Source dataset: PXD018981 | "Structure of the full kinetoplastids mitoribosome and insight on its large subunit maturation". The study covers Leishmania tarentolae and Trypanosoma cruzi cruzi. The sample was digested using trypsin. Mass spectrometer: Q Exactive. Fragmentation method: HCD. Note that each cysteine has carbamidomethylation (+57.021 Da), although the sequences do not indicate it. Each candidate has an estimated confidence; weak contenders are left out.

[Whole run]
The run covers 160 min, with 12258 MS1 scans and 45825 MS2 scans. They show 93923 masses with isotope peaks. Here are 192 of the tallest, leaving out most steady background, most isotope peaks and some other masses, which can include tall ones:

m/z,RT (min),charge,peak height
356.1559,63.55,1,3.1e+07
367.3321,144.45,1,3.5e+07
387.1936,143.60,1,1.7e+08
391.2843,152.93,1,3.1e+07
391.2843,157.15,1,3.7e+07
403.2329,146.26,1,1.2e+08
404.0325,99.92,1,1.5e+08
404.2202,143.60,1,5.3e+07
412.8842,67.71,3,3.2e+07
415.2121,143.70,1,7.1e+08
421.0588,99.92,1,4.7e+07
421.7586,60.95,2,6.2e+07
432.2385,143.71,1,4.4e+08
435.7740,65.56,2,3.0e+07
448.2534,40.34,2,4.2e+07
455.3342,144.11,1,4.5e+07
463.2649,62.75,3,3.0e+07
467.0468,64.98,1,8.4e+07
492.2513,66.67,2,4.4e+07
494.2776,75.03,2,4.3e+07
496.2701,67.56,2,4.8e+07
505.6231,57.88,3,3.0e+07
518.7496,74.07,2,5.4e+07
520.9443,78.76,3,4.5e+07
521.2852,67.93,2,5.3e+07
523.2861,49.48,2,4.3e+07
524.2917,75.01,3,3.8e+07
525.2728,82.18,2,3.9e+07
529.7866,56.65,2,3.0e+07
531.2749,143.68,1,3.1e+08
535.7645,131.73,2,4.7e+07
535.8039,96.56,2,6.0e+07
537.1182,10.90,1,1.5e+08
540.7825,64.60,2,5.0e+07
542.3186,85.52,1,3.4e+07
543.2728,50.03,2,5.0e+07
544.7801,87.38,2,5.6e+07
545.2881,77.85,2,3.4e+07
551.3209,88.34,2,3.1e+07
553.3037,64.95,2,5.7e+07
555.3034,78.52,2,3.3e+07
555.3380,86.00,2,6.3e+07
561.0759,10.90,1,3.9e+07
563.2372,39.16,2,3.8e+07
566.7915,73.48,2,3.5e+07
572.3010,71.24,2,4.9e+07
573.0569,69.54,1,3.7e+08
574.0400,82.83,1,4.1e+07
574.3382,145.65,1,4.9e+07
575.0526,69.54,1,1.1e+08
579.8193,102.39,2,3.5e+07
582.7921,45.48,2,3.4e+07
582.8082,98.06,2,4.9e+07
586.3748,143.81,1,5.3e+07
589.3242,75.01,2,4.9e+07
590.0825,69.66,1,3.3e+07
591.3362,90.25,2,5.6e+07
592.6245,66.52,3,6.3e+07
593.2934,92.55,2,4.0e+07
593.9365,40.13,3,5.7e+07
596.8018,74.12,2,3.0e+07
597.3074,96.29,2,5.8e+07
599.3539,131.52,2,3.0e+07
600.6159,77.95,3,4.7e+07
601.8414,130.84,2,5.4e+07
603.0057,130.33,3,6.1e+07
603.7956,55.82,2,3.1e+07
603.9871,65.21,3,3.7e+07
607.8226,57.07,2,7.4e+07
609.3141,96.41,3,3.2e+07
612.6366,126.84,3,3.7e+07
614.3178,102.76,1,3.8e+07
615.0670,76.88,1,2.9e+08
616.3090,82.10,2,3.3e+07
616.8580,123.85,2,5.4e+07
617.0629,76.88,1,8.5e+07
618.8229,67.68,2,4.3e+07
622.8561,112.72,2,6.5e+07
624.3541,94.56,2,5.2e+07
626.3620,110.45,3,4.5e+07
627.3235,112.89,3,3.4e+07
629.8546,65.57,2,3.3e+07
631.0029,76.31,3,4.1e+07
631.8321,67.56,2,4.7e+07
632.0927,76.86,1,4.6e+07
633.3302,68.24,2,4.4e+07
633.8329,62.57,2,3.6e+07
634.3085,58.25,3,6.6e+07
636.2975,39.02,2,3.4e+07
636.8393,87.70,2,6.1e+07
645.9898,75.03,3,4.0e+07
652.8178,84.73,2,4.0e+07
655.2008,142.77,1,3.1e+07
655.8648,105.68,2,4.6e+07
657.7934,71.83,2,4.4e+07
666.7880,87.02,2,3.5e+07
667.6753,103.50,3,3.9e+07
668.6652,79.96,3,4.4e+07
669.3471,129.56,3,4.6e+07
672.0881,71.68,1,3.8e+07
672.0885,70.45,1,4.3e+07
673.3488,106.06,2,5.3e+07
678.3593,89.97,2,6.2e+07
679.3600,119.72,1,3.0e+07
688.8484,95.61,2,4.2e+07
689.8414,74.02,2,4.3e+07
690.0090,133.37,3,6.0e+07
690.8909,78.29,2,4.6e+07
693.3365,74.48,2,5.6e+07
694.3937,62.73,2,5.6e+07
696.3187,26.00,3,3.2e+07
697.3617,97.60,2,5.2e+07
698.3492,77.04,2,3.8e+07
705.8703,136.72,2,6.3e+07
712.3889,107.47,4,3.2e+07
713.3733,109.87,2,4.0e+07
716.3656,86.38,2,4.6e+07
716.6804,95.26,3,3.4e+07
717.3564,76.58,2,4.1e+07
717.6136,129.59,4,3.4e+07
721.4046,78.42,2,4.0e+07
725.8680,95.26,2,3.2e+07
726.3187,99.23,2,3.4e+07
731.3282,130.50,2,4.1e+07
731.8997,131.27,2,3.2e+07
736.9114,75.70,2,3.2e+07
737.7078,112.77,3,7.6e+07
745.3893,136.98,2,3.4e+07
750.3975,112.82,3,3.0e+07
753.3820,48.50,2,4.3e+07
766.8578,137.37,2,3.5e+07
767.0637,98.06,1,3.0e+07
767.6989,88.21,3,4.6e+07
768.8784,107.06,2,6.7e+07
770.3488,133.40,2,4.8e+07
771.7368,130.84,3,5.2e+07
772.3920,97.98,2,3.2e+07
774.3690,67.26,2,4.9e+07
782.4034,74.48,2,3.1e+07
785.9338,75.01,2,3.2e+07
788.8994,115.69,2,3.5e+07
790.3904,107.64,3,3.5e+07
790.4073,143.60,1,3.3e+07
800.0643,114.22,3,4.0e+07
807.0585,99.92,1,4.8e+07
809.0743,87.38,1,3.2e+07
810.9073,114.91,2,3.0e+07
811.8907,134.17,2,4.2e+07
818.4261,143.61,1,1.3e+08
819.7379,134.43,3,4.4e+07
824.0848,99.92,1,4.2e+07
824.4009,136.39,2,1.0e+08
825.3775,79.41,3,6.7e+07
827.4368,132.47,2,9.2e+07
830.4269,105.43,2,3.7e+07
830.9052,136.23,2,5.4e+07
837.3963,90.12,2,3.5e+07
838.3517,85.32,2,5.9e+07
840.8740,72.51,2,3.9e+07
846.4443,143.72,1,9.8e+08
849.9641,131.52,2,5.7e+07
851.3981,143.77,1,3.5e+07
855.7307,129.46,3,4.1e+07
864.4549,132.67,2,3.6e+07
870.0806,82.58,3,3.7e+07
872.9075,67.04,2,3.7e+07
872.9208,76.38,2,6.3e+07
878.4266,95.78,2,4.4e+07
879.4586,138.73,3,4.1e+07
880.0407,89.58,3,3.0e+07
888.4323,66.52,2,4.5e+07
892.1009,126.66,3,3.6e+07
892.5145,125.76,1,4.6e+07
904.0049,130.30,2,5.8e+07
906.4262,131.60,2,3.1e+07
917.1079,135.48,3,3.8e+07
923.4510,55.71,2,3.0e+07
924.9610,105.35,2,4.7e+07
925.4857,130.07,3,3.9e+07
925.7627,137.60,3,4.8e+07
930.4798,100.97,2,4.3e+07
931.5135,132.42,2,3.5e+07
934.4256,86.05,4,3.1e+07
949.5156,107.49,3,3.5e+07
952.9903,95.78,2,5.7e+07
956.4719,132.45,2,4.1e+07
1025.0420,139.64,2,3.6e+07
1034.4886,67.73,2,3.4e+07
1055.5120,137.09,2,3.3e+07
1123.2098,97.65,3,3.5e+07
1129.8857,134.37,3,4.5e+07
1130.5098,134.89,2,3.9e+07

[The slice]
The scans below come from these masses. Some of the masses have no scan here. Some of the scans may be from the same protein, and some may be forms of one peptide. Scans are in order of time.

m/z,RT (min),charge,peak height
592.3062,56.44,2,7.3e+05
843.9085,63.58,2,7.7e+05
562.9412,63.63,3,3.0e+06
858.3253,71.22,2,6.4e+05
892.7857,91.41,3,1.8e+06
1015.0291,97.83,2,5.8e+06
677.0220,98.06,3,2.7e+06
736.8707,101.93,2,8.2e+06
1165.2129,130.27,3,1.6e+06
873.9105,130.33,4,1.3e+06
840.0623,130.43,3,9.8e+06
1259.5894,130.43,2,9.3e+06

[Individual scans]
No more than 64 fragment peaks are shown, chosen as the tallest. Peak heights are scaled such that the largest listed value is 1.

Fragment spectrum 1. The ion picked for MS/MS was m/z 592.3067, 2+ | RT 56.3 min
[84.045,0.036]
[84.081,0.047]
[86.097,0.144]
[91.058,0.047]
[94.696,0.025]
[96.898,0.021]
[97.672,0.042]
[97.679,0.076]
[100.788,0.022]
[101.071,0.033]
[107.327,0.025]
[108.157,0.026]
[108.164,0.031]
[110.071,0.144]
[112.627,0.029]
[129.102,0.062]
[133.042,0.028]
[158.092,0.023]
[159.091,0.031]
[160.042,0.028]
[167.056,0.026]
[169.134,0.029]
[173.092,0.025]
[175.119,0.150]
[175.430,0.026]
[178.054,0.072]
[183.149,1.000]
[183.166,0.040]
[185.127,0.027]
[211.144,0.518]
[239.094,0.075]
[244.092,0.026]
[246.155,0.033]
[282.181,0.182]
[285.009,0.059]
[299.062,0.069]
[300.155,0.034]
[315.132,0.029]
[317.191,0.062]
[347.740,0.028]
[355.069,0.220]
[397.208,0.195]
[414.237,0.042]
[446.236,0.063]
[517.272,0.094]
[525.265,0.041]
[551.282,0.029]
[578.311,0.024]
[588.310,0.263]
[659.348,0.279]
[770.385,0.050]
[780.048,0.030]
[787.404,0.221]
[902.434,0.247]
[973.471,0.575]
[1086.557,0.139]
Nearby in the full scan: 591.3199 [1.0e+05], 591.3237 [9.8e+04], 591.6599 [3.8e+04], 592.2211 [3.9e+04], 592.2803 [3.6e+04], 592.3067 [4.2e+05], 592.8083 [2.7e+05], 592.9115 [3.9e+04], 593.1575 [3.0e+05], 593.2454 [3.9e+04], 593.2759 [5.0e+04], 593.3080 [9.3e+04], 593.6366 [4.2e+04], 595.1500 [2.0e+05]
Peptide: PLADQAAAEAAR - 99%
Protein: Uncharacterized protein (LtaPh_2316300, A0A640KGG8)
What each peak is: 84.045 (immonium E-H2O), 86.097 (immonium L/I), 101.071 (immonium Q), 158.092 (y1-NH3), 175.119 (y1), 183.149 (a2), 185.127 (internal LA), 211.144 (b2), 244.092 (internal DQ), 246.155 (y2), 282.181 (b3), 300.155 (internal LAD), 315.132 (internal ADQ), 317.191 (y3), 397.208 (b4), 446.236 (y4), 517.272 (y5), 525.265 (b5), 588.310 (y6), 659.348 (y7), 770.385 (y8-NH3), 787.404 (y8), 902.434 (y9), 973.471 (y10), 1086.557 (y11)

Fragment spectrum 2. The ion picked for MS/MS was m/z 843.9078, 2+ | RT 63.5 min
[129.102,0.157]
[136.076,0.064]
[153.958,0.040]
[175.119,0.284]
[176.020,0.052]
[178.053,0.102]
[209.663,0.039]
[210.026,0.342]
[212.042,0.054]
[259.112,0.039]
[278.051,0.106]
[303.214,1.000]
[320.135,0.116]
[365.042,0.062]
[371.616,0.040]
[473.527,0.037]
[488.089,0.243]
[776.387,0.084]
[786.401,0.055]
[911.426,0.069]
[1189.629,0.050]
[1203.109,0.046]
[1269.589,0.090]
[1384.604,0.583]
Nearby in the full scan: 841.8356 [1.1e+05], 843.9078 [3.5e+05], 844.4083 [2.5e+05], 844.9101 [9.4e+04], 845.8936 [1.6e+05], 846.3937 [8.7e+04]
Peptide: DLYFRTDSEAADKR - 90%
Protein: Uncharacterized protein (LtaPh_2316300, A0A640KGG8)
What each peak is: 136.076 (immonium Y), 175.119 (y1), 303.214 (y2), 776.387 (y7), 786.401 (y13++), 911.426 (b7), 1384.604 (b12)

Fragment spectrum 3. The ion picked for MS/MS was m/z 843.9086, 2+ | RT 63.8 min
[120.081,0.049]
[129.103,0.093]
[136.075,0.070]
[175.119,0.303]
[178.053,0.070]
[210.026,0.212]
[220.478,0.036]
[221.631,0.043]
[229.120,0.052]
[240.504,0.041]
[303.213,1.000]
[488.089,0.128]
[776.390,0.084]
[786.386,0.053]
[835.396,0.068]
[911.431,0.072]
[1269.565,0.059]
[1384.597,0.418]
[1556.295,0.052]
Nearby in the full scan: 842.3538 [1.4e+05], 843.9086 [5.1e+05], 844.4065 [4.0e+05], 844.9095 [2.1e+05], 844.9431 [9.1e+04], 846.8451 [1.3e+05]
The same precursor as scan 2 and at about the same time. Shared peaks include scan 2's b7, b12, y1, y2, y7 and y13++.
Peptide: DLYFRTDSEAADKR - 90%
Protein: Uncharacterized protein (LtaPh_2316300, A0A640KGG8)
What each peak is: 120.081 (immonium F), 136.075 (immonium Y), 175.119 (y1), 229.120 (b2), 303.213 (y2), 776.390 (y7), 786.386 (y13++), 835.396 (parent-NH3++), 911.431 (b7), 1269.565 (b11), 1384.597 (b12)

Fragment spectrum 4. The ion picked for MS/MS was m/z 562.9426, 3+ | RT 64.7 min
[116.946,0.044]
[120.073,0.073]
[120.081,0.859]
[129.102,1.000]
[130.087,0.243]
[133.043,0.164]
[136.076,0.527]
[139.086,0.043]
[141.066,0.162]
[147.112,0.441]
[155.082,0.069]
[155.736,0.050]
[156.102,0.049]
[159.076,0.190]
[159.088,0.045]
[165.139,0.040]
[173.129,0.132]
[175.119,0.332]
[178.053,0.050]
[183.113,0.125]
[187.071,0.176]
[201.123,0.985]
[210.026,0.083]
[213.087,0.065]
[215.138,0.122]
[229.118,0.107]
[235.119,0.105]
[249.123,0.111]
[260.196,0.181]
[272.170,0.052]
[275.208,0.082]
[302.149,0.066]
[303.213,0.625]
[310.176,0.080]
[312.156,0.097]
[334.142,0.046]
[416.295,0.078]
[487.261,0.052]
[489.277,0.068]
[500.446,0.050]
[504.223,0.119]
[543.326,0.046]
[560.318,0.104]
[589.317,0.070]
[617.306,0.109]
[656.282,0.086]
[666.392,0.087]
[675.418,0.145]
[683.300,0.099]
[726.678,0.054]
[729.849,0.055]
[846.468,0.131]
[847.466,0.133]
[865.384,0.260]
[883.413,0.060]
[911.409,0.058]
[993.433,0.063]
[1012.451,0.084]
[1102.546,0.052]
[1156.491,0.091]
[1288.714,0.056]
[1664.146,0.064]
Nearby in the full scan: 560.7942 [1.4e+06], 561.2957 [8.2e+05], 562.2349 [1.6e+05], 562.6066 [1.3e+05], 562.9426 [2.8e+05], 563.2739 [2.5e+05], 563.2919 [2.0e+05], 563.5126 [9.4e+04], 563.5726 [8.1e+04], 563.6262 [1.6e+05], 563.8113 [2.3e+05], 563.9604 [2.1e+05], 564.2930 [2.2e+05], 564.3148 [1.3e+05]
Same neutral mass as scan 3, at another charge. The peaks in common include scan 3's b2, y1 and y2.
Peptide: DLYFRTDSEAADKR - 90%
Protein: Uncharacterized protein (LtaPh_2316300, A0A640KGG8)
What each peak is: 120.081 (immonium F), 136.076 (immonium Y), 175.119 (y1), 201.123 (a2), 229.118 (b2), 303.213 (y2), 489.277 (y4), 560.318 (y5), 729.849 (y12++)

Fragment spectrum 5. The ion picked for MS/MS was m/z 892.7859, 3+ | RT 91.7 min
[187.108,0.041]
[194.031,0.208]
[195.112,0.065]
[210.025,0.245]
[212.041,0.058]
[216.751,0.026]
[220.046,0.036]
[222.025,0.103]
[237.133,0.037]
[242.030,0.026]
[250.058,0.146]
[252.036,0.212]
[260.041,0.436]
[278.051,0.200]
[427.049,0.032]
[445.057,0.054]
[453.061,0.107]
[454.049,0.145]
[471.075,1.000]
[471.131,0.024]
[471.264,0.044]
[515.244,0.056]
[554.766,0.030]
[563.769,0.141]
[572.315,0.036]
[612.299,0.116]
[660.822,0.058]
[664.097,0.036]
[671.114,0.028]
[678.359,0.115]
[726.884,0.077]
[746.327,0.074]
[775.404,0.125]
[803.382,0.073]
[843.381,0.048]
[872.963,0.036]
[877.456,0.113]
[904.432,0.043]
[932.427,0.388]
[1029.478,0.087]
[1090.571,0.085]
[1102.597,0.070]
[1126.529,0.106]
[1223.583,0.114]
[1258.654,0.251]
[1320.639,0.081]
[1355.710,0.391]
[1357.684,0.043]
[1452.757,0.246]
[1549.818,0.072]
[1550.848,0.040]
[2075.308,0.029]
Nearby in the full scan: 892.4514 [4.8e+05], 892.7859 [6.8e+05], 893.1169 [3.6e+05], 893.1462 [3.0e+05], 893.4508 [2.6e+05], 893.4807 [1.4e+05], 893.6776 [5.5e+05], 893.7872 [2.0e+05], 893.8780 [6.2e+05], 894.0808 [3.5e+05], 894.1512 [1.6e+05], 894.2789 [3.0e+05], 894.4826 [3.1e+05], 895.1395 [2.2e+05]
Peptide: SVGSCRGVEPPPPPPAGGVSAFTPAQR picked at isotope +1 - 90%
Protein: Uncharacterized protein (LtaPh_2316300, A0A640KGG8)
What each peak is: 187.108 (b2), 195.112 (internal PP), 471.264 (y4), 515.244 (b10++), 554.766 (b11-H2O++), 563.769 (b11++), 572.315 (y5), 612.299 (b12++), 660.822 (b13++), 678.359 (y14++), 726.884 (y15++), 775.404 (y16++), 803.382 (b8), 877.456 (y8), 904.432 (a9), 932.427 (b9), 1029.478 (b10), 1090.571 (y11), 1126.529 (b11), 1223.583 (b12), 1258.654 (y13), 1320.639 (b13), 1355.710 (y14), 1452.757 (y15), 1549.818 (y16)

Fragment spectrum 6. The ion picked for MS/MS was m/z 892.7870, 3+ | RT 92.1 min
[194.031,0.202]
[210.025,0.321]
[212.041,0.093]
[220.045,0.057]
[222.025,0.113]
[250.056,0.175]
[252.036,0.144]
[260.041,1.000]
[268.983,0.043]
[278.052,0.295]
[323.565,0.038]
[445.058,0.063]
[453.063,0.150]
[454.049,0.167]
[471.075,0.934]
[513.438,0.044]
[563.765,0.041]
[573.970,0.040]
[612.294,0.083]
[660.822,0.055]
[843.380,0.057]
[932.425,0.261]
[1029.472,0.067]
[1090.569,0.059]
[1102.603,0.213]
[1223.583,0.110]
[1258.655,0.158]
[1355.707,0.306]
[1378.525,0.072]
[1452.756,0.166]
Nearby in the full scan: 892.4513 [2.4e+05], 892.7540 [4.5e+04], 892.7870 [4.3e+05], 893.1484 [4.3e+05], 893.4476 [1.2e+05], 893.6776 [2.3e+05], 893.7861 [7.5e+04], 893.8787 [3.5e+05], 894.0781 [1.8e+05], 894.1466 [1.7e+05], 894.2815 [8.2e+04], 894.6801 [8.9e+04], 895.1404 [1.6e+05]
Peptide: SVGSCRGVEPPPPPPAGGVSAFTPAQR picked at isotope +1 - 90%
Protein: Uncharacterized protein (LtaPh_2316300, A0A640KGG8)
What each peak is: 563.765 (b11++), 612.294 (b12++), 660.822 (b13++), 932.425 (b9), 1029.472 (b10), 1090.569 (y11), 1223.583 (b12), 1258.655 (y13), 1355.707 (y14), 1452.756 (y15)

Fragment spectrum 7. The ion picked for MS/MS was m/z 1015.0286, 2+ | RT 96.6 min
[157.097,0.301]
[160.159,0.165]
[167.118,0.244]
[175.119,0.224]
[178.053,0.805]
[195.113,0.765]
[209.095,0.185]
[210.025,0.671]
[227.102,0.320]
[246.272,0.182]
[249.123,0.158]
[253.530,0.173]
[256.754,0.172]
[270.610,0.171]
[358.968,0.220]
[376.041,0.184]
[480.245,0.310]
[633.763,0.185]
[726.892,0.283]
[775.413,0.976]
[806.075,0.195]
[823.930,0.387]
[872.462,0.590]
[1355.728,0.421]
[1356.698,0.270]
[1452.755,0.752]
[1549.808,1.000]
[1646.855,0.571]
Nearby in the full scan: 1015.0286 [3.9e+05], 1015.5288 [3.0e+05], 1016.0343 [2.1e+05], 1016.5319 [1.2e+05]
Peptide: GVEPPPPPPAGGVSAFTPAQR - 90%
Protein: Uncharacterized protein (LtaPh_2316300, A0A640KGG8)
What each peak is: 157.097 (b2), 167.118 (internal PP-CO), 175.119 (y1), 195.113 (internal PP), 227.102 (internal EP), 249.123 (internal FT), 480.245 (b5), 726.892 (y15++), 775.413 (y16++), 823.930 (y17++), 872.462 (y18++), 1355.728 (y14), 1452.755 (y15), 1549.808 (y16), 1646.855 (y17)

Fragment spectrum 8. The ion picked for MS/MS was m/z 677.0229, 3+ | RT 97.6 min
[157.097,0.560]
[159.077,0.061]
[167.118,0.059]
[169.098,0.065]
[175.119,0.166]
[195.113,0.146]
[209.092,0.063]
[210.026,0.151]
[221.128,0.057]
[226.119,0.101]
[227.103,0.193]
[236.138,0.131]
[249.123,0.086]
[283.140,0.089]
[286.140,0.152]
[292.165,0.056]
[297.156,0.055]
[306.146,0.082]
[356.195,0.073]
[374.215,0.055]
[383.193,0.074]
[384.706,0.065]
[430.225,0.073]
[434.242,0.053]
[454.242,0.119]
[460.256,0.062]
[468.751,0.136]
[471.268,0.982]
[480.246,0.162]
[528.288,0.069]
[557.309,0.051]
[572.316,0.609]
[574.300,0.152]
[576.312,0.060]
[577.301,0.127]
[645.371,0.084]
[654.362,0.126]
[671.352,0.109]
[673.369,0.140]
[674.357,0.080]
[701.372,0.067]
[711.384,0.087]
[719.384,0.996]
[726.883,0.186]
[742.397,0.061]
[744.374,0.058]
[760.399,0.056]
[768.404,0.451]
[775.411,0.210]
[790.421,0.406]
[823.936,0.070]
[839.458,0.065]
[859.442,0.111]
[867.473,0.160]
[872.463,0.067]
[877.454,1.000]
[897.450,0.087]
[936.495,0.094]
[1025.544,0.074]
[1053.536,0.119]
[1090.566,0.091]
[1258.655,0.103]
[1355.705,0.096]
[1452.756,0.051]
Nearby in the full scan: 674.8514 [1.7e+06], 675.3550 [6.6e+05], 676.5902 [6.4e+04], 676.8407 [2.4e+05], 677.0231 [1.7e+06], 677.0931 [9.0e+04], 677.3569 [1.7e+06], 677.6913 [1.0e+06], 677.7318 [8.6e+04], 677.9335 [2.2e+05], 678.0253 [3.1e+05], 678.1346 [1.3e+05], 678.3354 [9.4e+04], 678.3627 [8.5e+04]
The same neutral mass as scan 7, in a different charge state. Shared peaks include that scan's b5, y1, y14, y15, y15++, y16++, y17++ and y18++.
Peptide: GVEPPPPPPAGGVSAFTPAQR - 99%
Protein: Uncharacterized protein (LtaPh_2316300, A0A640KGG8)
What each peak is: 157.097 (b2), 159.077 (internal SA), 167.118 (internal PP-CO), 169.098 (internal PA), 175.119 (y1), 195.113 (internal PP), 209.092 (internal EP-H2O), 221.128 (internal FT-CO), 226.119 (internal PAG), 227.103 (internal EP), 236.138 (y4++), 249.123 (internal FT), 283.140 (internal PAGG), 286.140 (b3), 292.165 (internal PPP), 297.156 (internal PAQ), 306.146 (internal SAF), 374.215 (y3), 383.193 (b4), 430.225 (y8-H2O++), 454.242 (y4-NH3), 460.256 (internal PPPPA), 471.268 (y4), 480.246 (b5), 557.309 (internal PPPPPA), 572.316 (y5), 577.301 (b6), 671.352 (parent-NH3+++), 674.357 (b7), 701.372 (y6-H2O), 719.384 (y6), 726.883 (y15++), 775.411 (y16++), 790.421 (y7), 823.936 (y17++), 859.442 (y8-H2O), 872.463 (y18++), 877.454 (y8), 1025.544 (a12), 1053.536 (b12), 1090.566 (y11), 1258.655 (y13), 1355.705 (y14), 1452.756 (y15)

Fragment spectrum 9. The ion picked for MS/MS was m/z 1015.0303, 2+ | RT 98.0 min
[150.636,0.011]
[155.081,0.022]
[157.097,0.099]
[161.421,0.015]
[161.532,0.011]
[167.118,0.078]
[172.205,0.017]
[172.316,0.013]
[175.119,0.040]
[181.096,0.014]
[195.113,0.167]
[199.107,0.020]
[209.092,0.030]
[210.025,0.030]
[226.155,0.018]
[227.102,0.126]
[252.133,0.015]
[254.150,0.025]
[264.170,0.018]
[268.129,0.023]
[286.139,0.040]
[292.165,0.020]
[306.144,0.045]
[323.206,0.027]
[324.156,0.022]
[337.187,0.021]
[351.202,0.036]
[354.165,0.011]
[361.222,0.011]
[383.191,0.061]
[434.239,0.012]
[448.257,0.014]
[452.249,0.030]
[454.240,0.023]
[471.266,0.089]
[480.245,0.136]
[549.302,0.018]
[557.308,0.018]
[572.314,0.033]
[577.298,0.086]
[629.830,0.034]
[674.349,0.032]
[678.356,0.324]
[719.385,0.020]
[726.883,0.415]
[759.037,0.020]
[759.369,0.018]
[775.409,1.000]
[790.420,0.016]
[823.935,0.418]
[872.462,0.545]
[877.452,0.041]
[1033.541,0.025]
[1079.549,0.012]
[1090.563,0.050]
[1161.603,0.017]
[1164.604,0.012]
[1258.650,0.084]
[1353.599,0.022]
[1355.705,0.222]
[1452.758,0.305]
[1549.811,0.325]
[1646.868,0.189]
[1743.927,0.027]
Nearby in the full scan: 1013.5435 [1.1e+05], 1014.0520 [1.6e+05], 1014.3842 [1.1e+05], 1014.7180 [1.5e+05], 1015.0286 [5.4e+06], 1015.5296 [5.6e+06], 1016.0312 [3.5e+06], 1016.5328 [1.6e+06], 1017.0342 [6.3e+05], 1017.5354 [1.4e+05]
The same neutral mass as scan 8, at another charge and at about the same time. The peaks in common include that scan's y11, y13, y14, y15, y15++, y16++, y17++ and y18++.
Peptide: GVEPPPPPPAGGVSAFTPAQR - 99%
Protein: Uncharacterized protein (LtaPh_2316300, A0A640KGG8)
What each peak is: 157.097 (b2), 167.118 (internal PP-CO), 175.119 (y1), 181.096 (internal TP-H2O), 195.113 (internal PP), 199.107 (internal TP), 209.092 (internal EP-H2O), 227.102 (internal EP), 268.129 (b3-H2O), 286.139 (b3), 292.165 (internal PPP), 306.144 (internal SAF), 324.156 (internal EPP), 383.191 (b4), 452.249 (a5), 454.240 (y4-NH3), 471.266 (y4), 480.245 (b5), 549.302 (a6), 557.308 (internal PPPPPA), 572.314 (y5), 577.298 (b6), 629.830 (y13++), 674.349 (b7), 678.356 (y14++), 719.385 (y6), 726.883 (y15++), 775.409 (y16++), 790.420 (y7), 823.935 (y17++), 872.462 (y18++), 877.452 (y8), 1033.541 (y10), 1090.563 (y11), 1161.603 (y12), 1258.650 (y13), 1355.705 (y14), 1452.758 (y15), 1549.811 (y16), 1646.868 (y17), 1743.927 (y18)

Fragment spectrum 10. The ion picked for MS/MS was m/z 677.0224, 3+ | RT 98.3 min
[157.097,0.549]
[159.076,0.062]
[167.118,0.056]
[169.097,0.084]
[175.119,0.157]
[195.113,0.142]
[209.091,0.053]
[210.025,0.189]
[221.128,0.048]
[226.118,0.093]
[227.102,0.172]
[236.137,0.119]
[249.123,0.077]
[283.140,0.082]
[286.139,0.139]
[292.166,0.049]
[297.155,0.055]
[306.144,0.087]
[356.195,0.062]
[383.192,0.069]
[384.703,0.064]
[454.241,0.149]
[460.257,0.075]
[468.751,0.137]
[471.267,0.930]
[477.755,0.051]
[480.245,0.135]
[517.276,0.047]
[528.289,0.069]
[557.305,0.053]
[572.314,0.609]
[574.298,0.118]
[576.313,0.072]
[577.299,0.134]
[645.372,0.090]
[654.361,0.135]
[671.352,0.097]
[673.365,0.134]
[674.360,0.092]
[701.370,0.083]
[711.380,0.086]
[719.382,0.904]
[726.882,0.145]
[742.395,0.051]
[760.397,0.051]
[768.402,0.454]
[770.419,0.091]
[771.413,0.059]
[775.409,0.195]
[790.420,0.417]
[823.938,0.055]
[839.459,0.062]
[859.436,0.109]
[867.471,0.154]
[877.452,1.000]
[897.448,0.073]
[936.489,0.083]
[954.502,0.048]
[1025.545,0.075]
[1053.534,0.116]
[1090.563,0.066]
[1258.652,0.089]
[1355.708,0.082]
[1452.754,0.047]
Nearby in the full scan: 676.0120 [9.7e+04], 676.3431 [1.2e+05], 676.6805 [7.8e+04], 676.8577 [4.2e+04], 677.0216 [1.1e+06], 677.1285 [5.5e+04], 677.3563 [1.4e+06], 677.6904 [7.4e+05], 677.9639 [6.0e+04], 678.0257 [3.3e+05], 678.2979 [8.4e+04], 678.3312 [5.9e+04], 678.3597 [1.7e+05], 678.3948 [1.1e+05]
The same neutral mass as scan 9, in a different charge state and at about the same time. The peaks in common include that scan's y8, y11, y13, y14, y15, y15++, y16++ and y17++.
Peptide: GVEPPPPPPAGGVSAFTPAQR - 99%
Protein: Uncharacterized protein (LtaPh_2316300, A0A640KGG8)
What each peak is: 157.097 (b2), 159.076 (internal SA), 167.118 (internal PP-CO), 169.097 (internal PA), 175.119 (y1), 195.113 (internal PP), 209.091 (internal EP-H2O), 221.128 (internal FT-CO), 226.118 (internal PAG), 227.102 (internal EP), 236.137 (y4++), 249.123 (internal FT), 283.140 (internal PAGG), 286.139 (b3), 292.166 (internal PPP), 297.155 (internal PAQ), 306.144 (internal SAF), 383.192 (b4), 454.241 (y4-NH3), 460.257 (internal PPPPA), 471.267 (y4), 480.245 (b5), 517.276 (y10++), 557.305 (internal PPPPPA), 572.314 (y5), 577.299 (b6), 671.352 (parent-NH3+++), 701.370 (y6-H2O), 719.382 (y6), 726.882 (y15++), 775.409 (y16++), 790.420 (y7), 823.938 (y17++), 859.436 (y8-H2O), 877.452 (y8), 1025.545 (a12), 1053.534 (b12), 1090.563 (y11), 1258.652 (y13), 1355.708 (y14), 1452.754 (y15)

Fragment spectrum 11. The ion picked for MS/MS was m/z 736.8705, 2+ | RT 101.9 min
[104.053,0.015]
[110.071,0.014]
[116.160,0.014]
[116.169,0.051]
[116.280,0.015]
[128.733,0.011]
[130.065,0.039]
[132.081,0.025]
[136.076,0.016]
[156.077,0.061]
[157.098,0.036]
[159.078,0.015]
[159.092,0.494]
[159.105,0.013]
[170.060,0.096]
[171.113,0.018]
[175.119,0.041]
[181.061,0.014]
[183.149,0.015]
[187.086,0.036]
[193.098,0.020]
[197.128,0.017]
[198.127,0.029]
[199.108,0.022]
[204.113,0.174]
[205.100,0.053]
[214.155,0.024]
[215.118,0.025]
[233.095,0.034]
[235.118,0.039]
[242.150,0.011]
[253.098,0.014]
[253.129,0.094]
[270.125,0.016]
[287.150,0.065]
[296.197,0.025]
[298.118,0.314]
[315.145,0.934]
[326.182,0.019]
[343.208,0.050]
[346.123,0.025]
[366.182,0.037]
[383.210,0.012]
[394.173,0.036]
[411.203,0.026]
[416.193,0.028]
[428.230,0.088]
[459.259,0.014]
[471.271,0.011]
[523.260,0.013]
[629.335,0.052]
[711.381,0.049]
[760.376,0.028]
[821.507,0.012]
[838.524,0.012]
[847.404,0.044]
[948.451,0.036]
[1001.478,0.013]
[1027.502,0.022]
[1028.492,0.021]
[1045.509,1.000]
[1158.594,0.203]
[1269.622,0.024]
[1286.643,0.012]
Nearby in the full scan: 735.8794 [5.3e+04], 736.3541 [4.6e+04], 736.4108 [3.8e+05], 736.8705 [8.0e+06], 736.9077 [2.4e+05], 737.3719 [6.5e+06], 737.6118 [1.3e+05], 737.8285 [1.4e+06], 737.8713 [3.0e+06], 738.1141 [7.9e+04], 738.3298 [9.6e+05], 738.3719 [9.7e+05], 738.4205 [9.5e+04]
Peptide: WQIPTSMGTQPAR - 99%
Protein: Uncharacterized protein (LtaPh_2316300, A0A640KGG8)
What each peak is: 104.053 (immonium M), 159.092 (immonium W), 171.113 (internal PT-CO), 175.119 (y1), 199.108 (internal PT), 214.155 (internal QI-CO), 242.150 (internal QI), 287.150 (a2), 298.118 (b2-NH3), 315.145 (b2), 326.182 (y3-NH3), 343.208 (y3), 411.203 (b3-NH3), 428.230 (b3), 471.271 (y4), 523.260 (y10++), 629.335 (y6), 760.376 (y7), 847.404 (y8), 948.451 (y9), 1027.502 (y10-H2O), 1028.492 (y10-NH3), 1045.509 (y10), 1158.594 (y11), 1269.622 (y12-NH3), 1286.643 (y12)

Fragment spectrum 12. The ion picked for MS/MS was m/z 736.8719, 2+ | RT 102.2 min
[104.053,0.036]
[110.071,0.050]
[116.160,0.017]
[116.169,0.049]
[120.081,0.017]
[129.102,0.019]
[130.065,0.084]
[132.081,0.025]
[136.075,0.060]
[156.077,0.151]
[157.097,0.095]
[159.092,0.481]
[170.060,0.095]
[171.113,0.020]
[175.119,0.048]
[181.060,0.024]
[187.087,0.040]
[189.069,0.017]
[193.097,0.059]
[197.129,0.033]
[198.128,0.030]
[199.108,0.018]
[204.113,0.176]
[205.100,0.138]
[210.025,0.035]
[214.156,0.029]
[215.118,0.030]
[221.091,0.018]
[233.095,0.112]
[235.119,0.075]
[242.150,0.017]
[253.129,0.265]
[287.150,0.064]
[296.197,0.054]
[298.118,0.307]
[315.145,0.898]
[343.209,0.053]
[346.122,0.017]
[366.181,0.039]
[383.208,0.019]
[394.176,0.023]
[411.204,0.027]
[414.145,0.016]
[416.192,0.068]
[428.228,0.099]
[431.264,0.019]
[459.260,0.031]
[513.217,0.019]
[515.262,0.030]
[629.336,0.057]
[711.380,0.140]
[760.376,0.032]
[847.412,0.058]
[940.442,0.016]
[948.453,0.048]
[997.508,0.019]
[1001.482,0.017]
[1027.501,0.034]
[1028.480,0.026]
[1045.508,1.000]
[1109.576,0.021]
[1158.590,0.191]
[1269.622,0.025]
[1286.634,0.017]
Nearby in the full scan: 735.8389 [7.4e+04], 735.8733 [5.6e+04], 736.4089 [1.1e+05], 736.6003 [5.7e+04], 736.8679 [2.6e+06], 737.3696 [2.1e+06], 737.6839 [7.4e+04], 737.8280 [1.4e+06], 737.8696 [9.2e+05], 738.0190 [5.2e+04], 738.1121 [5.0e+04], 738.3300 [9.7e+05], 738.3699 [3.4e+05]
The same precursor as scan 11 and at about the same time. The peaks in common include scan 11's y1, y3, y6, y7, y8, y9, y10 and y11.
Peptide: WQIPTSMGTQPAR - 99%
Protein: Uncharacterized protein (LtaPh_2316300, A0A640KGG8)
What each peak is: 104.053 (immonium M), 159.092 (immonium W), 171.113 (internal PT-CO), 175.119 (y1), 189.069 (internal MG), 199.108 (internal PT), 214.156 (internal QI-CO), 242.150 (internal QI), 287.150 (a2), 298.118 (b2-NH3), 315.145 (b2), 343.209 (y3), 411.204 (b3-NH3), 428.228 (b3), 629.336 (y6), 760.376 (y7), 847.412 (y8), 948.453 (y9), 1027.501 (y10-H2O), 1028.480 (y10-NH3), 1045.508 (y10), 1158.590 (y11), 1269.622 (y12-NH3)
Probably mixed in: TMMGANGVPVVYPH, 2+, precursor 736.86. Ions: 156.077 (y1), 233.095 (b2), 253.129 (y2), 416.192 (y3), 515.262 (y4), 711.380 (y6), 1109.576 (y11)

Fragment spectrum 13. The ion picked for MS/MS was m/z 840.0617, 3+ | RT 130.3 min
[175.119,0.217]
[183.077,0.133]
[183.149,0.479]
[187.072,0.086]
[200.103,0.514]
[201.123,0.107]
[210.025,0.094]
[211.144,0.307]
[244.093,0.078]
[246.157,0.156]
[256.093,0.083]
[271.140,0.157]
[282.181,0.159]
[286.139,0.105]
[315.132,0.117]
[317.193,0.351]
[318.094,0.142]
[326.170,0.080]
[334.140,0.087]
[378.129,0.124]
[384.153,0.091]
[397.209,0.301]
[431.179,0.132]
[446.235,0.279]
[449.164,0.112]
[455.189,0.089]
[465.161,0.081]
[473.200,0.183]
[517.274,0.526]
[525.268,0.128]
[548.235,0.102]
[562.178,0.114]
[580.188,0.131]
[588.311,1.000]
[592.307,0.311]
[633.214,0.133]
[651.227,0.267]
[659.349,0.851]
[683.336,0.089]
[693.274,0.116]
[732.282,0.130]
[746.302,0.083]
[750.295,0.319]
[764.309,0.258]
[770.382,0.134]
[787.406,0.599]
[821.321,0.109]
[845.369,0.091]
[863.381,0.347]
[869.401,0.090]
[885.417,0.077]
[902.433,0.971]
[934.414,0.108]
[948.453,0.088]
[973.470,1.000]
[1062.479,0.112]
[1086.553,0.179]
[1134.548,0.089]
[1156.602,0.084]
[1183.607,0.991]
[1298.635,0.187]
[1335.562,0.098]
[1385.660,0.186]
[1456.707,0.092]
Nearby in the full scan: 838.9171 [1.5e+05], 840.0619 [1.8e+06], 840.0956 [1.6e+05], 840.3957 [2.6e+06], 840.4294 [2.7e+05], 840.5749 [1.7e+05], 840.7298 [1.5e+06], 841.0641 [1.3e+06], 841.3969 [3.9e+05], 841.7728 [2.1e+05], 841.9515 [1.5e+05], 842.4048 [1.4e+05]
Against scan 1, the neutral mass is about 1334.56 Da heavier. Recurring here: that scan's y4, y5, y6, y7, y8, y9, y10 and y11.
Peptide: ISDDFDAVAQASDPLADQAAAEAAR - 99%
Protein: Uncharacterized protein (LtaPh_2316300, A0A640KGG8)
What each peak is: 175.119 (y1), 183.149 (internal PL-CO), 187.072 (internal DA), 200.103 (internal AQ), 201.123 (b2), 211.144 (internal PL), 244.093 (internal DQ), 246.157 (y2), 271.140 (internal AQA), 282.181 (internal PLA), 286.139 (internal DAV), 315.132 (internal ADQ), 317.193 (y3), 318.094 (internal SDD), 326.170 (internal DPL), 334.140 (internal FDA), 378.129 (internal DDF), 397.209 (internal DPLA), 431.179 (b4), 446.235 (y4), 449.164 (internal DFDA), 465.161 (internal SDDF), 517.274 (y5), 525.268 (internal PLADQ), 588.311 (y6), 592.307 (y12++), 659.349 (y7), 693.274 (b6), 746.302 (b7-H2O), 764.309 (b7), 770.382 (y8-NH3), 787.406 (y8), 845.369 (b8-H2O), 863.381 (b8), 902.433 (y9), 934.414 (b9), 973.470 (y10), 1062.479 (b10), 1086.553 (y11), 1183.607 (y12), 1298.635 (y13), 1335.562 (b13), 1385.660 (y14), 1456.707 (y15)

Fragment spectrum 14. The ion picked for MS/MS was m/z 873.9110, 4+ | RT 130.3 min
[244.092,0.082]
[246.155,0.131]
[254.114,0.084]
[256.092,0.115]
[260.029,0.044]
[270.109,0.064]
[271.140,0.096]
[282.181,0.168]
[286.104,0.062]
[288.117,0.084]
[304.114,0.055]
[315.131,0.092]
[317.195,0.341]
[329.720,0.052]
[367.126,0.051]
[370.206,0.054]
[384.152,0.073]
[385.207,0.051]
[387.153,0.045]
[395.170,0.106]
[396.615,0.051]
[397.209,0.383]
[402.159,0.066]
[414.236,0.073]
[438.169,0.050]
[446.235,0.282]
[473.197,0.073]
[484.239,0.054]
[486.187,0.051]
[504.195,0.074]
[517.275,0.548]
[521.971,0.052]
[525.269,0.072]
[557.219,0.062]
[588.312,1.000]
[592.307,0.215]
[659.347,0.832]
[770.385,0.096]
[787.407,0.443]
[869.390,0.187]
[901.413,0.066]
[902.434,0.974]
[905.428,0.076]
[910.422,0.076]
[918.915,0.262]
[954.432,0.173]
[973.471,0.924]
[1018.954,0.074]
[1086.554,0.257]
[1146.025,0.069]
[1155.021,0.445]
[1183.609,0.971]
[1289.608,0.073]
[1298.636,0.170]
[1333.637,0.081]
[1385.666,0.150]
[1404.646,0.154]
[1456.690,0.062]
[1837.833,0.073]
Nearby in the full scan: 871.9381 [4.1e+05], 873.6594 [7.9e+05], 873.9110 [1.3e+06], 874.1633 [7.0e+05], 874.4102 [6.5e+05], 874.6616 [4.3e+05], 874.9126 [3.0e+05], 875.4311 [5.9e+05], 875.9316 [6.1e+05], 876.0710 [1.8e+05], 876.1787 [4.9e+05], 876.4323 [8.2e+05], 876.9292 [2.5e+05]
Peptide: TDSEAADKRISDDFDAVAQASDPLADQAAAEAAR picked at isotope +1 - 99%
Protein: Uncharacterized protein (LtaPh_2316300, A0A640KGG8)
What each peak is: 244.092 (internal DQ), 246.155 (y2), 270.109 (internal SEA-H2O), 271.140 (internal AQA), 282.181 (internal PLA), 286.104 (b3-H2O), 288.117 (internal SEA), 304.114 (b3), 315.131 (internal ADQ), 317.195 (y3), 370.206 (internal AVAQ), 387.153 (internal EAAD), 397.209 (internal DPLA), 446.235 (y4), 486.187 (b5-H2O), 504.195 (b5), 517.275 (y5), 525.269 (internal PLADQ), 557.219 (b6-H2O), 588.312 (y6), 592.307 (y12++), 659.347 (y7), 770.385 (y8-NH3), 787.407 (y8), 869.390 (b16++), 902.434 (y9), 918.915 (b17++), 954.432 (b18++), 973.471 (y10), 1086.554 (y11), 1155.021 (b22++), 1183.609 (y12), 1289.608 (b12), 1298.636 (y13), 1385.666 (y14)

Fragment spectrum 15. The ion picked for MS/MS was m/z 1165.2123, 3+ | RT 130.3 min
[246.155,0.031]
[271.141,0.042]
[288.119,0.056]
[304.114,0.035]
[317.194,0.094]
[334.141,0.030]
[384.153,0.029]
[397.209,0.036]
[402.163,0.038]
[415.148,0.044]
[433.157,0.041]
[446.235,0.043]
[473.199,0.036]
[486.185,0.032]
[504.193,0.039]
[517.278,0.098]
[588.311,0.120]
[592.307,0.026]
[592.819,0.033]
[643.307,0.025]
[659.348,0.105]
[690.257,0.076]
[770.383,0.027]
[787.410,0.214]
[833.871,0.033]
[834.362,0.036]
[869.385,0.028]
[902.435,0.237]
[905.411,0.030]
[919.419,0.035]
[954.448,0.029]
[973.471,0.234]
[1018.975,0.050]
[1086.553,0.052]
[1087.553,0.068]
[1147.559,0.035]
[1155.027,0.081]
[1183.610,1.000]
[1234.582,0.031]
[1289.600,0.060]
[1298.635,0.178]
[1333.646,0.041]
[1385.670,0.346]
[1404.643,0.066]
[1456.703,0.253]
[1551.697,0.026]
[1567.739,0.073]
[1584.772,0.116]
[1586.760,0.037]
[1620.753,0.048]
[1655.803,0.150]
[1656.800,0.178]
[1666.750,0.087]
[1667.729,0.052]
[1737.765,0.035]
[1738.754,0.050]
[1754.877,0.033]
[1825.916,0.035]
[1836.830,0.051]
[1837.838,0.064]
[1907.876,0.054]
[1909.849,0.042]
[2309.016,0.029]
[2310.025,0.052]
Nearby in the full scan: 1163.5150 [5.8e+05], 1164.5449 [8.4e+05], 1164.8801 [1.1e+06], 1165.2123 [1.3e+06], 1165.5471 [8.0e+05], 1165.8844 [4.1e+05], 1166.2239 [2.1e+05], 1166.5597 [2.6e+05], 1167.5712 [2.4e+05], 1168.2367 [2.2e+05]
Peptide: TDSEAADKRISDDFDAVAQASDPLADQAAAEAAR picked at isotope +2 - 99%
Protein: Uncharacterized protein (LtaPh_2316300, A0A640KGG8)
What each peak is: 246.155 (y2), 271.141 (internal AQA), 288.119 (internal SEA), 304.114 (b3), 317.194 (y3), 334.141 (internal FDA), 397.209 (internal DPLA), 402.163 (internal QASD), 415.148 (b4-H2O), 433.157 (b4), 446.235 (y4), 486.185 (b5-H2O), 504.193 (b5), 517.278 (y5), 588.311 (y6), 592.307 (y12++), 659.348 (y7), 690.257 (b7), 770.383 (y8-NH3), 787.410 (y8), 833.871 (b15++), 869.385 (b16++), 902.435 (y9), 954.448 (b18++), 973.471 (y10), 1086.553 (y11), 1087.553 (b10), 1155.027 (b22++), 1183.610 (y12), 1289.600 (b12), 1298.635 (y13), 1385.670 (y14), 1404.643 (b13), 1456.703 (y15), 1551.697 (b14), 1567.739 (y16-NH3), 1584.772 (y16), 1655.803 (y17), 1656.800 (y17 iso1), 1666.750 (b15), 1737.765 (b16), 1738.754 (b16 iso1), 1754.877 (y18), 1825.916 (y19), 1836.830 (b17), 1837.838 (b17 iso1), 1907.876 (b18), 2309.016 (b22), 2310.025 (b22 iso1)

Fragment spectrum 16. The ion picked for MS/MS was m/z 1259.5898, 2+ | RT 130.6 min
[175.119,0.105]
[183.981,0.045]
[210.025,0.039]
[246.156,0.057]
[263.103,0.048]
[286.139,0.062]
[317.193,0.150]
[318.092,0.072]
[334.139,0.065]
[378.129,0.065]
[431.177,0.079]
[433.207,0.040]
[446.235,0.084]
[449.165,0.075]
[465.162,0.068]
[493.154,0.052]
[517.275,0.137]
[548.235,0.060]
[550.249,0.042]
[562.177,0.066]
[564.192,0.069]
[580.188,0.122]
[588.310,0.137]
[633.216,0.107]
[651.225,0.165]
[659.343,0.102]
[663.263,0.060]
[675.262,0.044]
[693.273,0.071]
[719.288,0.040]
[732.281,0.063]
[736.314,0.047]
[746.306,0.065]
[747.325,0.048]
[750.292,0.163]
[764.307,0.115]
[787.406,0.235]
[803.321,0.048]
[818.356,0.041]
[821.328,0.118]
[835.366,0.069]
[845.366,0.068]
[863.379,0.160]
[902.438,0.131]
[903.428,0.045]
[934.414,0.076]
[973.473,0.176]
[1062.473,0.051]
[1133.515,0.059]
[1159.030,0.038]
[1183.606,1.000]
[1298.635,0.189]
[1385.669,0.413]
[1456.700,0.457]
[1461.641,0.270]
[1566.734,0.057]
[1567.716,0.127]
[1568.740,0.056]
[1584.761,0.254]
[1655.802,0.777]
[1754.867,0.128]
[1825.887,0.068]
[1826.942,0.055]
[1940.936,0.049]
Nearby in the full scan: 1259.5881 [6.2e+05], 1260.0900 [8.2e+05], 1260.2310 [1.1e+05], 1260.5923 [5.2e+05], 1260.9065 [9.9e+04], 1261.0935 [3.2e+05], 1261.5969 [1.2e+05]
The same neutral mass as scan 13, at another charge and at about the same time. The peaks in common include that scan's y7, y8, y9, y10, y12, y13, y14 and y15.
Peptide: ISDDFDAVAQASDPLADQAAAEAAR - 99%
Protein: Uncharacterized protein (LtaPh_2316300, A0A640KGG8)
What each peak is: 175.119 (y1), 246.156 (y2), 263.103 (internal DF), 286.139 (internal DAV), 317.193 (y3), 318.092 (internal SDD), 334.139 (internal FDA), 378.129 (internal DDF), 431.177 (b4), 433.207 (internal FDAV), 446.235 (y4), 449.165 (internal DFDA), 465.162 (internal SDDF), 493.154 (internal DDFD), 517.275 (y5), 588.310 (y6), 659.343 (y7), 675.262 (b6-H2O), 693.273 (b6), 736.314 (a7), 746.306 (b7-H2O), 764.307 (b7), 787.406 (y8), 845.366 (b8-H2O), 863.379 (b8), 902.438 (y9), 934.414 (b9), 973.473 (y10), 1062.473 (b10), 1133.515 (b11), 1183.606 (y12), 1298.635 (y13), 1385.669 (y14), 1456.700 (y15), 1584.761 (y16), 1655.802 (y17), 1754.867 (y18), 1940.936 (y20)

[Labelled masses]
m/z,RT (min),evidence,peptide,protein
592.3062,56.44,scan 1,PLADQAAAEAAR,Uncharacterized protein (A0A640KGG8)
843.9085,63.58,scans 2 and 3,DLYFRTDSEAADKR,Uncharacterized protein (A0A640KGG8)
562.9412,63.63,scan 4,DLYFRTDSEAADKR,Uncharacterized protein (A0A640KGG8)
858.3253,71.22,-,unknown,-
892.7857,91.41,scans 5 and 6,SVGSCRGVEPPPPPPAGGVSAFTPAQR picked at isotope +1,Uncharacterized protein (A0A640KGG8)
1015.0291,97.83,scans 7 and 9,GVEPPPPPPAGGVSAFTPAQR,Uncharacterized protein (A0A640KGG8)
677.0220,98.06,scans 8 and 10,GVEPPPPPPAGGVSAFTPAQR,Uncharacterized protein (A0A640KGG8)
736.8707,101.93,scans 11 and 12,WQIPTSMGTQPAR,Uncharacterized protein (A0A640KGG8)
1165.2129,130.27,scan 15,TDSEAADKRISDDFDAVAQASDPLADQAAAEAAR picked at isotope +2,Uncharacterized protein (A0A640KGG8)
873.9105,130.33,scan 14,TDSEAADKRISDDFDAVAQASDPLADQAAAEAAR picked at isotope +1,Uncharacterized protein (A0A640KGG8)
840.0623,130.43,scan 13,ISDDFDAVAQASDPLADQAAAEAAR,Uncharacterized protein (A0A640KGG8)
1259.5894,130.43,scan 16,ISDDFDAVAQASDPLADQAAAEAAR,Uncharacterized protein (A0A640KGG8)

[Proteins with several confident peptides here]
- Scans 1, 2, 3, 4, 5, 6, 7, 8, 9, 10, 11, 12, 13, 14, 15 and 16: 7 peptides of Uncharacterized protein (LtaPh_2316300, A0A640KGG8). These scans cover residues 214-279 and 345-357 of its 778 residues.